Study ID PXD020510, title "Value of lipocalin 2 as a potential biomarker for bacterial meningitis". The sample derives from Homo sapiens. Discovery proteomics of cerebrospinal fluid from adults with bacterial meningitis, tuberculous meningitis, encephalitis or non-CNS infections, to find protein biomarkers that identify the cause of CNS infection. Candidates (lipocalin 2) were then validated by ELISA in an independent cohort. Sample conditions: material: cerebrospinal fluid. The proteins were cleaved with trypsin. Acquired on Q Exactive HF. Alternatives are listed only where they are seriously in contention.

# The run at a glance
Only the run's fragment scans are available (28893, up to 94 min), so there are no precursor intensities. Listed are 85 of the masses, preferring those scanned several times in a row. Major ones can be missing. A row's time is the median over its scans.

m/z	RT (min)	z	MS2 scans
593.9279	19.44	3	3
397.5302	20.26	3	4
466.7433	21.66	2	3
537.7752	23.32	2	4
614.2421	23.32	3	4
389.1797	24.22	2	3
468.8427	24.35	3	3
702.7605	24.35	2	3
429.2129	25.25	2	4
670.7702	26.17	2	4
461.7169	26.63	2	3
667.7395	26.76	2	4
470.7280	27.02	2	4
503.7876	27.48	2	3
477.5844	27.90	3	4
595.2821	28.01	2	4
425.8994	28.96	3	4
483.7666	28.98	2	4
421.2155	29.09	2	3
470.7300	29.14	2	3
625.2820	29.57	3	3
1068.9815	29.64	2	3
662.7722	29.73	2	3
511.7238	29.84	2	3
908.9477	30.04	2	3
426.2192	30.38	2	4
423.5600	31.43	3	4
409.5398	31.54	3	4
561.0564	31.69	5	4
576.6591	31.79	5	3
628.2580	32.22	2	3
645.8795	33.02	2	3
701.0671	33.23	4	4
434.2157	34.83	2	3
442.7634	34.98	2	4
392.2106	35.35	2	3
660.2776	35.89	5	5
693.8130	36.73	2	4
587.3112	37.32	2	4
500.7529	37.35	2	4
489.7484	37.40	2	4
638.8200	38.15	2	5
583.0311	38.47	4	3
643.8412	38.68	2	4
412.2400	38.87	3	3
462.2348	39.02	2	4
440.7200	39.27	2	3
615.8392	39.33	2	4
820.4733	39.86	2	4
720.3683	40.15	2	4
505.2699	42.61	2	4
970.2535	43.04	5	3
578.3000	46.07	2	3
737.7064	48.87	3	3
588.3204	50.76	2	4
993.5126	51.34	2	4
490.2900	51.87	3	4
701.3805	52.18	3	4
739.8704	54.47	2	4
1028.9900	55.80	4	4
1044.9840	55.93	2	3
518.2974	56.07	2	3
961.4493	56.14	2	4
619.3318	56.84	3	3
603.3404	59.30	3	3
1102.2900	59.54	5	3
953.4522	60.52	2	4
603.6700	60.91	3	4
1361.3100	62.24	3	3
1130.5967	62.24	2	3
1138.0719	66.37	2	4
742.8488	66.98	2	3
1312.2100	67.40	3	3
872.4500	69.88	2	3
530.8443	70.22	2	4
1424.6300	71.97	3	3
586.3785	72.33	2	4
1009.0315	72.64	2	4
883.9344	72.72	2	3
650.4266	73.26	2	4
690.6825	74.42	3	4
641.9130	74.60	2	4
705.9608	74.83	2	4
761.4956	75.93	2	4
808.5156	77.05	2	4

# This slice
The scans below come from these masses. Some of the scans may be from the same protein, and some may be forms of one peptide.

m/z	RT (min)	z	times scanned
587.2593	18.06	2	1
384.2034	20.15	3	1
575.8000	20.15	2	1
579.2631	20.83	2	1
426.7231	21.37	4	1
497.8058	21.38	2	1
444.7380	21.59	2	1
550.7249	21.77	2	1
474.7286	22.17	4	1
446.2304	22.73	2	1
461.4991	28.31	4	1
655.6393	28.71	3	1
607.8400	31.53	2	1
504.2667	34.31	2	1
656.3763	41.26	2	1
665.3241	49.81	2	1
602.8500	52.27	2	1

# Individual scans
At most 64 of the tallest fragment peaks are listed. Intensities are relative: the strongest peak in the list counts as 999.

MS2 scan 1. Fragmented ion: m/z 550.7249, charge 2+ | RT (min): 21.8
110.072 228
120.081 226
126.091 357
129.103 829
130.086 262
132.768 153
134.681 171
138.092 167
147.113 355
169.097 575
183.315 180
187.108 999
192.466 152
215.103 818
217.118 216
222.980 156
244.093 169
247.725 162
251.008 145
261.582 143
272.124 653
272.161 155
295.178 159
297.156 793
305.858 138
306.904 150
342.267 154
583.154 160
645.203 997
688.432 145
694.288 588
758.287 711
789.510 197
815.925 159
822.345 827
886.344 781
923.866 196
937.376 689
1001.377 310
Best hit: VDGALC[+119.0041]M[+15.9949]EK, probability 40%
From: Hemopexin (HPX, P02790), if the peptide is right
Ion assignments: {"y(1)-H2O": 129.103, "y(1)-NH3": 130.086, "y(1)": 147.113, "a(2)": 187.108, "b(2)": 215.103, "DGA internal": 244.093, "b(3)": 272.124, "y(4)": 645.203, "y(5)-CH4SO": 694.288, "y(5)": 758.287, "y(7)-CH4SO": 822.345, "y(7)": 886.344, "y(8)-CH4SO": 937.376, "y(8)": 1001.377}

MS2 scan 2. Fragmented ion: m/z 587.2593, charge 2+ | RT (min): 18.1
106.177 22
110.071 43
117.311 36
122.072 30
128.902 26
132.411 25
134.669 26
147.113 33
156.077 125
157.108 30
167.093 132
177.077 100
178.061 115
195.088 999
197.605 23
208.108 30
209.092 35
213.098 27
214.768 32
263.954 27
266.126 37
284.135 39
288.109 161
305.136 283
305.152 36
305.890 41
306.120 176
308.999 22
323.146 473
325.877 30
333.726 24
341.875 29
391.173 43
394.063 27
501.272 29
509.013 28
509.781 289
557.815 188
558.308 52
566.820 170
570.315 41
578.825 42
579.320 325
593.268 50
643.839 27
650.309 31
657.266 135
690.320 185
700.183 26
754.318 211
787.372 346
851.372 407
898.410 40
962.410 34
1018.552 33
Best hit: GHQPPPEM(ox)AGH, probability 95%
From: Calsyntenin-3 (CLSTN3, Q9BQT9)
Ion assignments: {"imm H": 110.071, "y(1)": 156.077, "a(2)": 167.093, "b(2)-H2O": 177.077, "b(2)": 195.088, "y(2)": 213.098, "y(3)-H2O": 266.126, "y(3)": 284.135, "b(3)-H2O": 305.136, "b(3)-NH3": 306.120, "b(3)": 323.146, "y(6)-CH4SO": 593.268, "y(6)": 657.266, "y(7)-CH4SO": 690.320, "y(7)": 754.318, "y(8)-CH4SO": 787.372, "y(8)": 851.372, "y(9)-NH3": 962.410}

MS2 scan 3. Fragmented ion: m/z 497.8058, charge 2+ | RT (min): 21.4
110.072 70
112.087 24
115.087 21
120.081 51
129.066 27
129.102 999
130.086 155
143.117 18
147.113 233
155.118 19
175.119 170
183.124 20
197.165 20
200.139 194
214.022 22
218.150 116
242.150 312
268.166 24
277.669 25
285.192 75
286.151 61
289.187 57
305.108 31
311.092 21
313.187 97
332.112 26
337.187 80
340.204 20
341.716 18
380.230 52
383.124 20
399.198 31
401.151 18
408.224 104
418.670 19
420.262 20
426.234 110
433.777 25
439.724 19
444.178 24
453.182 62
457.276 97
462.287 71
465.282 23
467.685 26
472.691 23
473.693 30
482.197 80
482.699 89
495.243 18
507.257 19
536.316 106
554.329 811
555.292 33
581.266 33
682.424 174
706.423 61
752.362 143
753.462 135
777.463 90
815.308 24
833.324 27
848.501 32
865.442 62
Best hit: AGLAKPPAAAK, probability 99%
From: Adherens junction-associated protein 1 (AJAP1, Q9UKB5)
Ion assignments: {"b(2)": 129.066, "y(1)-H2O": 129.102, "y(1)-NH3": 130.086, "y(1)": 147.113, "y(2)-H2O": 200.139, "y(2)": 218.150, "b(3)": 242.150, "y(6)^2+": 277.669, "a(4)": 285.192, "y(3)": 289.187, "b(4)": 313.187, "PPAA internal": 337.187, "y(7)^2+": 341.716, "b(9)-H2O^2+": 380.230, "PPAAA internal": 408.224, "y(9)^2+": 433.777, "y(5)": 457.276, "y(10)^2+": 462.287, "y(6)": 554.329, "y(7)": 682.424, "b(8)": 706.423, "y(8)": 753.462, "b(9)": 777.463, "b(10)": 848.501}

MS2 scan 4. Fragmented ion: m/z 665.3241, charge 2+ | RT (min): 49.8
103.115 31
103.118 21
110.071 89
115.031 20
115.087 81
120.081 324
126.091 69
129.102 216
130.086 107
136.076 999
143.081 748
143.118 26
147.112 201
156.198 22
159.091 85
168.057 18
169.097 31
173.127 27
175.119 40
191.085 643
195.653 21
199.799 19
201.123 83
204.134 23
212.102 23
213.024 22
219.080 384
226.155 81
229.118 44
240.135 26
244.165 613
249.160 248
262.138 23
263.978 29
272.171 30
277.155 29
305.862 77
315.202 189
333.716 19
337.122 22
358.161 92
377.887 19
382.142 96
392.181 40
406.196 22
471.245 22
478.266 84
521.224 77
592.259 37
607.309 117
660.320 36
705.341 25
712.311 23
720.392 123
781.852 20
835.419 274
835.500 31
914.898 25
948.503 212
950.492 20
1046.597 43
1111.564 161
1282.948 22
Best hit: SMYLDIEYAPK, probability 99%
From: Neural cell adhesion molecule 2 (NCAM2, O15394)
Ion assignments: {"y(1)-H2O": 129.102, "y(1)-NH3": 130.086, "imm Y": 136.076, "y(1)": 147.112, "AP internal": 169.097, "a(2)": 191.085, "LD-CO internal": 201.123, "b(2)": 219.080, "y(2)-H2O": 226.155, "LD internal": 229.118, "y(2)": 244.165, "YL-CO internal": 249.160, "YL internal": 277.155, "y(3)": 315.202, "DIE internal": 358.161, "b(3)": 382.142, "YLD internal": 392.181, "IEY internal": 406.196, "LDIE internal": 471.245, "y(4)": 478.266, "DIEY internal": 521.224, "y(5)": 607.309, "y(6)": 720.392, "y(7)": 835.419, "y(8)": 948.503, "y(9)": 1111.564}

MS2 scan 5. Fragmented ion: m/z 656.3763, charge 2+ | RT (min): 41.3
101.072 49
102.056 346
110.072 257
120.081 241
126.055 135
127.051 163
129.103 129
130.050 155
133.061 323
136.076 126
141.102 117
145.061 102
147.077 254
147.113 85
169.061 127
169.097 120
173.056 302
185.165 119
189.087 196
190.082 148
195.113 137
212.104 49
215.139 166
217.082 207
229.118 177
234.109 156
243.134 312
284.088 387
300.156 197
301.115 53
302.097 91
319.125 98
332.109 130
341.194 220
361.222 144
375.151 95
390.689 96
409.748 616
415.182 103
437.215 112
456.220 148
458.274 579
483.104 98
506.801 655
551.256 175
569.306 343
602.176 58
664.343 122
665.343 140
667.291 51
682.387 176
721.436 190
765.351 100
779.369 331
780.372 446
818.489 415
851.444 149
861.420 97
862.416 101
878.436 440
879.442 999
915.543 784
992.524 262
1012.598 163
Best hit: LDAPPPPAAPLPR, probability 90%
From: Sortilin (SORT1, Q99523)
Ion assignments: {"b(2)": 229.118, "b(3)": 300.156, "y(7)^2+": 361.222, "y(8)^2+": 409.748, "y(9)^2+": 458.274, "y(10)^2+": 506.801, "y(7)": 721.436, "y(8)": 818.489, "y(9)": 915.543, "y(10)": 1012.598}

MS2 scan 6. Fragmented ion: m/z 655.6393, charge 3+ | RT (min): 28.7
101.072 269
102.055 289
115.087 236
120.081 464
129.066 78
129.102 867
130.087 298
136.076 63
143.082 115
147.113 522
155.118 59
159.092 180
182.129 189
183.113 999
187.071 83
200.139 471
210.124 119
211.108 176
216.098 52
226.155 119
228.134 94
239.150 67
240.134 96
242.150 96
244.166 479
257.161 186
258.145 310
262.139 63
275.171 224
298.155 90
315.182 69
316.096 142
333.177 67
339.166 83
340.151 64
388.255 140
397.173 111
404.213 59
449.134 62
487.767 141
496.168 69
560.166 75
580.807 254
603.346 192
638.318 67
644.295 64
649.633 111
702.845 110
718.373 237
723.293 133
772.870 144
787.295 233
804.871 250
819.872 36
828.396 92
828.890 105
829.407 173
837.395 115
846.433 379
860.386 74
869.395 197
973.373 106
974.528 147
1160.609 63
Best hit: QVEGM(ox)EDWKQDSQLQK, probability 99%
From: Zinc-alpha-2-glycoprotein (AZGP1, P25311)
Ion assignments: {"a(1)": 101.072, "imm E": 102.055, "y(1)-H2O": 129.102, "y(1)-NH3": 130.087, "y(1)": 147.113, "imm W": 159.092, "EG internal": 187.071, "a(2)": 200.139, "b(2)-H2O": 210.124, "b(2)-NH3": 211.108, "SQ internal": 216.098, "b(2)": 228.134, "QL internal": 242.150, "y(2)-H2O": 257.161, "y(2)-NH3": 258.145, "y(2)": 275.171, "WK internal": 315.182, "b(3)-H2O": 339.166, "b(3)-NH3": 340.151, "y(3)": 388.255, "b(4)-NH3": 397.173, "GM(ox)ED internal": 449.134, "y(8)^2+": 487.767, "y(9)^2+": 580.807, "y(5)": 603.346, "y(10)^2+": 638.318, "precursor-H2O^3+": 649.633, "y(11)^2+": 702.845, "y(6)": 718.373, "y(13)-CH4SO^2+": 772.870, "b(7)-H2O": 787.295, "y(13)^2+": 804.871, "y(7)-NH3": 829.407, "y(14)-CH4SO^2+": 837.395, "y(7)": 846.433, "y(14)-H2O^2+": 860.386, "y(14)^2+": 869.395, "b(8)-H2O": 973.373, "y(8)": 974.528, "y(9)": 1160.609}

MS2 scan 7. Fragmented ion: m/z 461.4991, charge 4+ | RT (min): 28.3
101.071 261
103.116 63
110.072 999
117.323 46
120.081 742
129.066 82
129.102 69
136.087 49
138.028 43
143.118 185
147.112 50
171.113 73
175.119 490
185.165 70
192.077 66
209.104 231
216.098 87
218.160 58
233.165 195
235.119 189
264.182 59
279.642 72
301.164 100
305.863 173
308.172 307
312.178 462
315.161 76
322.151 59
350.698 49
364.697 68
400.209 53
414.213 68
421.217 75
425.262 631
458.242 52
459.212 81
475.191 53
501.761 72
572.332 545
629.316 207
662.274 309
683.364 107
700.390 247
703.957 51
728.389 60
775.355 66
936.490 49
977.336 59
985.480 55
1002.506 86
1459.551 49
Best hit: VAHPSHVLSSQQFLHR, probability 99%
From: Calsyntenin-3 (CLSTN3, Q9BQT9)
Ion assignments: {"imm Q": 101.071, "imm H": 110.072, "imm F": 120.081, "a(2)": 143.118, "b(2)": 171.113, "y(1)": 175.119, "AH internal": 209.104, "SQ internal": 216.098, "HP internal": 235.119, "b(3)": 308.172, "y(2)": 312.178, "b(6)^2+": 315.161, "HPS internal": 322.151, "y(5)^2+": 350.698, "b(7)^2+": 364.697, "PSHV internal": 421.217, "y(3)": 425.262, "y(7)^2+": 458.242, "HPSH internal": 459.212, "y(8)^2+": 501.761, "y(4)": 572.332, "b(6)": 629.316, "y(5)-NH3": 683.364, "y(5)": 700.390, "b(7)": 728.389, "y(8)-NH3": 985.480, "y(8)": 1002.506}

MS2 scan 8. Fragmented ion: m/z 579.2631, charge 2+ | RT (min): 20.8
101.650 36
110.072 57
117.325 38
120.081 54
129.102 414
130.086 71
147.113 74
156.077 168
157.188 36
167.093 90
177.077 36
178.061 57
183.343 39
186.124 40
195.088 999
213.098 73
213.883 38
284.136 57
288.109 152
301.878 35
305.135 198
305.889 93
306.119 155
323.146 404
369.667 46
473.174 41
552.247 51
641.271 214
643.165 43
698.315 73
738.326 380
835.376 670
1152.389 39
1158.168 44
Against scan 2, this peptide measures about 15.99 Da lighter. The peaks in common include scan 2's b(2), b(3), y(1), y(2) and y(3). Shifted by that mass: scan 2's y(6) to 641.271, y(7) to 738.326, y(8) to 835.376.
Best hit: GHQPPPEMAGH, probability 99%
From: Calsyntenin-3 (CLSTN3, Q9BQT9)
Ion assignments: {"imm H": 110.072, "y(1)": 156.077, "a(2)": 167.093, "b(2)-H2O": 177.077, "b(2)": 195.088, "y(2)": 213.098, "y(3)": 284.136, "b(3)-H2O": 305.135, "b(3)-NH3": 306.119, "b(3)": 323.146, "y(7)^2+": 369.667, "PPPEM internal": 552.247, "y(6)": 641.271, "y(7)": 738.326, "y(8)": 835.376}

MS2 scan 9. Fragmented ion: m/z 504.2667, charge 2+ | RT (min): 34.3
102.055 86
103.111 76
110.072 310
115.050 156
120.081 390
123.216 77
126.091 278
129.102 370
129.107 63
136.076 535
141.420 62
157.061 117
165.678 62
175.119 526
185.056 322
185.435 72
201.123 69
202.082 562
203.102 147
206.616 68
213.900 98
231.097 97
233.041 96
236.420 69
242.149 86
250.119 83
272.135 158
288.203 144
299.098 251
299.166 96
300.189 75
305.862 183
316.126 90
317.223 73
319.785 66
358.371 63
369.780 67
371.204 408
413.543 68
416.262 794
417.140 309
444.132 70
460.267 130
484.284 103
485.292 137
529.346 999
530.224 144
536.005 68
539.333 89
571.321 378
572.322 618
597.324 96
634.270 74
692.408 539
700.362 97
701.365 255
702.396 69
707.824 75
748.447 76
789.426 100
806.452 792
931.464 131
Best hit: SNNYLQIR, probability 99%
From: Neural cell adhesion molecule 1 (NCAM1, P13591)
Ion assignments: {"imm Y": 136.076, "y(1)": 175.119, "b(2)-NH3": 185.056, "b(2)": 202.082, "LQ internal": 242.149, "y(2)": 288.203, "b(3)-NH3": 299.098, "b(3)": 316.126, "y(3)": 416.262, "y(4)": 529.346, "y(5)": 692.408, "y(6)-NH3": 789.426, "y(6)": 806.452}

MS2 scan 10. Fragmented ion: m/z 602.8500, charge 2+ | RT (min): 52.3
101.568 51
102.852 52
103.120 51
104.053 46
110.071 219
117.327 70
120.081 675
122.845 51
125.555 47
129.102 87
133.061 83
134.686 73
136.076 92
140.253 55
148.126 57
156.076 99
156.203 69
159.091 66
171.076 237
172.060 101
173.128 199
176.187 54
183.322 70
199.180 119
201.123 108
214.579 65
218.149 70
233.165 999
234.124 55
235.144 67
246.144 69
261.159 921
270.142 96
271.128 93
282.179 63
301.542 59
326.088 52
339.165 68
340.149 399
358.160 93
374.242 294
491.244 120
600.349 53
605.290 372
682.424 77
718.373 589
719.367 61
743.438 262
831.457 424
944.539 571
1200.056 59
Best hit: LFLLINSGEAK, probability 99%
From: Contactin-associated protein-like 4 (CNTNAP4, Q9C0A0)
Ion assignments: {"imm F": 120.081, "y(1)-H2O": 129.102, "y(2)-NH3": 201.123, "y(2)": 218.149, "a(2)": 233.165, "b(2)": 261.159, "b(3)": 374.242, "y(5)": 491.244, "y(6)": 605.290, "y(7)": 718.373, "y(8)": 831.457, "y(9)": 944.539}

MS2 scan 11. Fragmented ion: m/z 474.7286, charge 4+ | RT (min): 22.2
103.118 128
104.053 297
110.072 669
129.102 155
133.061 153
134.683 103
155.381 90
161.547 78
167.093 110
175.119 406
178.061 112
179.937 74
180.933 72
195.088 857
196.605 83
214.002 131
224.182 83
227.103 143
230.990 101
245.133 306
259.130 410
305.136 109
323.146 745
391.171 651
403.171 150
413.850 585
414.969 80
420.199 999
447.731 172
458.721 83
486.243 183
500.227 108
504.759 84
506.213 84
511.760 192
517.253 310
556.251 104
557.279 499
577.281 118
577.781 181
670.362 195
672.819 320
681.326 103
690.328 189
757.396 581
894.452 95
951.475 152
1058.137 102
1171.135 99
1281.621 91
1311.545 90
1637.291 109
Relative to scan 8, this peptide measures about 738.37 Da heavier. Recurring here: that scan's b(2) and b(3). Moved by the same mass: that scan's y(1) to 894.452 (y(8) here), y(2) to 951.475 (y(9) here).
Best hit: GHQPPPEMAGHSLASSHR, probability 99%
From: Calsyntenin-3 (CLSTN3, Q9BQT9)
Ion assignments: {"imm M": 104.053, "imm H": 110.072, "a(2)": 167.093, "y(1)": 175.119, "b(2)": 195.088, "PE internal": 227.103, "b(5)^2+": 259.130, "b(3)-H2O": 305.136, "b(3)": 323.146, "b(4)-NH3": 403.171, "b(4)": 420.199, "y(8)^2+": 447.731, "y(4)": 486.243, "b(5)-NH3": 500.227, "y(10)^2+": 511.760, "b(5)": 517.253, "y(5)": 557.279, "y(11)^2+": 577.281, "y(6)": 670.362, "y(13)-H2O^2+": 681.326, "y(13)^2+": 690.328, "y(7)": 757.396, "y(8)": 894.452, "y(9)": 951.475}

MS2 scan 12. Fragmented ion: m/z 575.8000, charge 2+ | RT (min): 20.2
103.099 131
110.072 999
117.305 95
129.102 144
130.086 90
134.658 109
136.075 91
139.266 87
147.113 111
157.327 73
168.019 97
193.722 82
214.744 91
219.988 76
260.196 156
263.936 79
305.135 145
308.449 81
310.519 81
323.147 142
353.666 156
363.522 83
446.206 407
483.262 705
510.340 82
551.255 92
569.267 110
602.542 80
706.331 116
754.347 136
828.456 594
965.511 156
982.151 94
Best hit: GQHGSSSLHIK, probability 99%
From: Neural cell adhesion molecule 2 (NCAM2, O15394)
Ion assignments: {"imm H": 110.072, "y(1)-H2O": 129.102, "y(1)-NH3": 130.086, "y(1)": 147.113, "y(2)": 260.196, "b(3)-H2O": 305.135, "b(3)": 323.147, "b(9)^2+": 446.206, "y(9)^2+": 483.262, "y(4)": 510.340, "b(8)": 754.347, "y(8)": 828.456, "y(9)": 965.511}

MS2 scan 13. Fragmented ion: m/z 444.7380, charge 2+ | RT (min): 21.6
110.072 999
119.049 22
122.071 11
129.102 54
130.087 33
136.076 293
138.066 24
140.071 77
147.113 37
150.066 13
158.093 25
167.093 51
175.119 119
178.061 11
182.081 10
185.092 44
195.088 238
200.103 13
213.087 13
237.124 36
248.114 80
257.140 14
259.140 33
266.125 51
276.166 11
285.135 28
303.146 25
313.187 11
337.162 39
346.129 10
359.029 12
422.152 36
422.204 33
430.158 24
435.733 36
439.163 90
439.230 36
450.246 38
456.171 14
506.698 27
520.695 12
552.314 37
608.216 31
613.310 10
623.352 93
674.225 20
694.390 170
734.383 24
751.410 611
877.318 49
Best hit: HGAALYTR, probability 99%
From: Calsyntenin-3 (CLSTN3, Q9BQT9)
Ion assignments: {"imm H": 110.072, "imm Y": 136.076, "y(1)-NH3": 158.093, "a(2)": 167.093, "y(1)": 175.119, "b(2)": 195.088, "GAA internal": 200.103, "b(3)-H2O": 248.114, "y(2)-NH3": 259.140, "b(3)": 266.125, "y(2)": 276.166, "GAAL internal": 313.187, "b(4)": 337.162, "y(3)-NH3": 422.204, "precursor-H2O^2+": 435.733, "y(3)": 439.230, "b(5)": 450.246, "y(4)": 552.314, "b(6)": 613.310, "y(5)": 623.352, "y(6)": 694.390, "y(7)-NH3": 734.383, "y(7)": 751.410}

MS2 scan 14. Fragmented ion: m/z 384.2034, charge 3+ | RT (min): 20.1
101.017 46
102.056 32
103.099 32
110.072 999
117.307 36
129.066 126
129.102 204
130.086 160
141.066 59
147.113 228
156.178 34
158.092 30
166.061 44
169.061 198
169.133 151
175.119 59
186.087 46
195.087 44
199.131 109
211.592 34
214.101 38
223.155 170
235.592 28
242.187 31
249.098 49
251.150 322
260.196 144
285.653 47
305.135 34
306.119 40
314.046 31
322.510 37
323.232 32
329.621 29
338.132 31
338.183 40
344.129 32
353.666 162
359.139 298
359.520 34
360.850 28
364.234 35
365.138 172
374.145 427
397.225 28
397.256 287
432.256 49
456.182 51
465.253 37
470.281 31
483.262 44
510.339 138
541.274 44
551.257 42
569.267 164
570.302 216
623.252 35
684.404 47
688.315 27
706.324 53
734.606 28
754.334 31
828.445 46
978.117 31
The same neutral mass as scan 12, at another charge and at about the same time. Recurring here: that scan's y(1), y(2), y(4) and y(9)^2+.
Best hit: GQHGSSSLHIK, probability 99%
From: Neural cell adhesion molecule 2 (NCAM2, O15394)
Ion assignments: {"imm H": 110.072, "y(1)-H2O": 129.102, "y(1)-NH3": 130.086, "y(1)": 147.113, "a(2)": 158.092, "b(2)-NH3": 169.061, "b(2)": 186.087, "HG internal": 195.087, "y(3)^2+": 199.131, "LH-CO internal": 223.155, "y(2)-H2O": 242.187, "LH internal": 251.150, "y(2)": 260.196, "b(3)-H2O": 305.135, "b(3)-NH3": 306.119, "y(9)^3+": 322.510, "SLH internal": 338.183, "LHI internal": 364.234, "y(3)": 397.256, "y(9)^2+": 483.262, "y(4)": 510.339, "b(7)-H2O": 623.252, "y(6)": 684.404}

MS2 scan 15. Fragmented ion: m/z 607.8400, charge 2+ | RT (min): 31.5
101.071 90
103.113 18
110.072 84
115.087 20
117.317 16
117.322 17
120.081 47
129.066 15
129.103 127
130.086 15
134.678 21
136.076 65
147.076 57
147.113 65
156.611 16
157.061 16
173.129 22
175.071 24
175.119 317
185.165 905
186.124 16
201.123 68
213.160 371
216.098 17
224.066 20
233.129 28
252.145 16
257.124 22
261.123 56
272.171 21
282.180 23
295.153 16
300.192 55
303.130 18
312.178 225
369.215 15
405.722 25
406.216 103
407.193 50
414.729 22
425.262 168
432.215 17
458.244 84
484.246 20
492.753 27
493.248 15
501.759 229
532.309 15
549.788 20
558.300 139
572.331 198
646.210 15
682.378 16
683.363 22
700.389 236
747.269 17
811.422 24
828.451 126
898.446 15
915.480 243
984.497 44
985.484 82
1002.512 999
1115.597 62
Relative to scan 7, the neutral mass is about 628.30 Da lighter. Shared peaks include that scan's y(1), y(2), y(3), y(4), y(5), y(7)^2+, y(8) and y(8)^2+.
Best hit: VLSSQQFLHR, probability 99%
From: Calsyntenin-3 (CLSTN3, Q9BQT9)
Ion assignments: {"imm Q": 101.071, "imm H": 110.072, "imm F": 120.081, "SS-CO internal": 147.076, "SS-H2O internal": 157.061, "LS-CO internal": 173.129, "SS internal": 175.071, "y(1)": 175.119, "a(2)": 185.165, "LS internal": 201.123, "b(2)": 213.160, "SQ internal": 216.098, "QQ internal": 257.124, "b(3)-H2O": 282.180, "y(2)-NH3": 295.153, "b(3)": 300.192, "SSQ internal": 303.130, "y(2)": 312.178, "b(4)-H2O": 369.215, "y(6)-NH3^2+": 406.216, "y(6)^2+": 414.729, "y(3)": 425.262, "y(7)^2+": 458.244, "y(8)-H2O^2+": 492.753, "y(8)-NH3^2+": 493.248, "y(8)^2+": 501.759, "y(9)-NH3^2+": 549.788, "y(9)^2+": 558.300, "y(4)": 572.331, "y(5)-NH3": 683.363, "y(5)": 700.389, "y(6)-NH3": 811.422, "y(6)": 828.451, "y(7)-NH3": 898.446, "y(7)": 915.480, "y(8)-H2O": 984.497, "y(8)-NH3": 985.484, "y(8)": 1002.512, "y(9)": 1115.597}

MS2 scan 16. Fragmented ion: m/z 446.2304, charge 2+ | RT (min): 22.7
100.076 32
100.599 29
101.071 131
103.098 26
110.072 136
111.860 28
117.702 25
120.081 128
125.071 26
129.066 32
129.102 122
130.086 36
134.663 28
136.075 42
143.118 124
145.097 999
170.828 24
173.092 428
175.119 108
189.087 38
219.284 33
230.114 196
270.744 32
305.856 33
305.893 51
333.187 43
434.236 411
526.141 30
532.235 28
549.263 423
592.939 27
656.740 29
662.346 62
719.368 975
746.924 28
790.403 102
Best hit: TAGLDTSAR, probability 99%
From: Contactin-2 (CNTN2, Q02246)
Ion assignments: {"AG-CO internal": 101.071, "AG internal": 129.066, "a(2)": 145.097, "b(2)": 173.092, "y(1)": 175.119, "TS internal": 189.087, "b(3)": 230.114, "y(3)": 333.187, "y(4)": 434.236, "y(5)-NH3": 532.235, "y(5)": 549.263, "y(6)": 662.346, "y(7)": 719.368, "y(8)": 790.403}

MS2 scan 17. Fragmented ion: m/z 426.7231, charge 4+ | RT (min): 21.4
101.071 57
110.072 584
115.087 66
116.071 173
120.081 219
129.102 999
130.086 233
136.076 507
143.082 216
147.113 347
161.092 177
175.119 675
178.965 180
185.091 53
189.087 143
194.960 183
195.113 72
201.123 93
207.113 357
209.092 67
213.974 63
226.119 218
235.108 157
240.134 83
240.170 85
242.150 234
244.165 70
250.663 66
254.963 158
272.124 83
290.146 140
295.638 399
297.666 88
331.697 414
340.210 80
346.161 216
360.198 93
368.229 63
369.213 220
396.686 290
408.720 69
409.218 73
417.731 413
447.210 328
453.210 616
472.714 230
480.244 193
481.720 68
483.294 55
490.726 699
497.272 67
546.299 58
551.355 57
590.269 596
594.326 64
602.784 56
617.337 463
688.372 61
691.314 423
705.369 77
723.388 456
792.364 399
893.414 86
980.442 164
Best hit: KKEPQISTTTHYN(deam)R, probability 99%
From: Receptor-type tyrosine-protein phosphatase zeta (PTPRZ1, P23471)
Ion assignments: {"imm Q": 101.071, "imm H": 110.072, "b(2)^2+": 129.102, "imm Y": 136.076, "ST-CO internal": 161.092, "y(1)": 175.119, "ST internal": 189.087, "IS internal": 201.123, "PQ internal": 226.119, "b(2)-NH3": 240.170, "b(4)^2+": 242.150, "y(2)": 290.146, "y(4)^2+": 295.638, "b(5)-NH3^2+": 297.666, "y(5)^2+": 346.161, "b(3)-H2O": 368.229, "b(3)-NH3": 369.213, "y(6)^2+": 396.686, "y(7)^2+": 447.210, "y(3)": 453.210, "y(8)-H2O^2+": 481.720, "b(4)": 483.294, "y(8)^2+": 490.726, "y(4)": 590.269, "b(5)-NH3": 594.326, "y(10)-NH3^2+": 602.784, "b(11)-H2O^2+": 617.337, "y(5)": 691.314, "y(6)": 792.364, "y(7)": 893.414, "y(8)": 980.442}

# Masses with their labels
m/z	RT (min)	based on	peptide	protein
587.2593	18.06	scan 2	GHQPPPEM(ox)AGH	CLSTN3
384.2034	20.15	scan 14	GQHGSSSLHIK	NCAM2
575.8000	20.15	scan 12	GQHGSSSLHIK	NCAM2
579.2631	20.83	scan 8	GHQPPPEMAGH	CLSTN3
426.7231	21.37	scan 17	KKEPQISTTTHYN(deam)R	PTPRZ1
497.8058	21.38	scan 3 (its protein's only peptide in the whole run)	AGLAKPPAAAK	AJAP1 (rests on one peptide)
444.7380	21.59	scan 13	HGAALYTR	CLSTN3
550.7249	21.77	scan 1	VDGALC[+119.0041]M[+15.9949]EK (only a guess)	HPX, if the peptide is right
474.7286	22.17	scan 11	GHQPPPEMAGHSLASSHR	CLSTN3
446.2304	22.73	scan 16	TAGLDTSAR	CNTN2
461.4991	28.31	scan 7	VAHPSHVLSSQQFLHR	CLSTN3
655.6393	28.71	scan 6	QVEGM(ox)EDWKQDSQLQK	AZGP1
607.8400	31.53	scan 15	VLSSQQFLHR	CLSTN3
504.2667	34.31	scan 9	SNNYLQIR	NCAM1
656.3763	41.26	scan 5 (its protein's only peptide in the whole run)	LDAPPPPAAPLPR	SORT1 (rests on one peptide)
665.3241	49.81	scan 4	SMYLDIEYAPK	NCAM2
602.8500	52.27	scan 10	LFLLINSGEAK	CNTNAP4

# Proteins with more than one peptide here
- Scans 2, 7, 8, 11, 13 and 15: 5 peptides of Calsyntenin-3 (CLSTN3, Q9BQT9). These scans cover residues 769-776 and 807-840 of its 956 residues.
- Scans 4, 12 and 14: 2 peptides of Neural cell adhesion molecule 2 (NCAM2, O15394). These scans cover residues 358-368 and 392-402 of its 837 residues.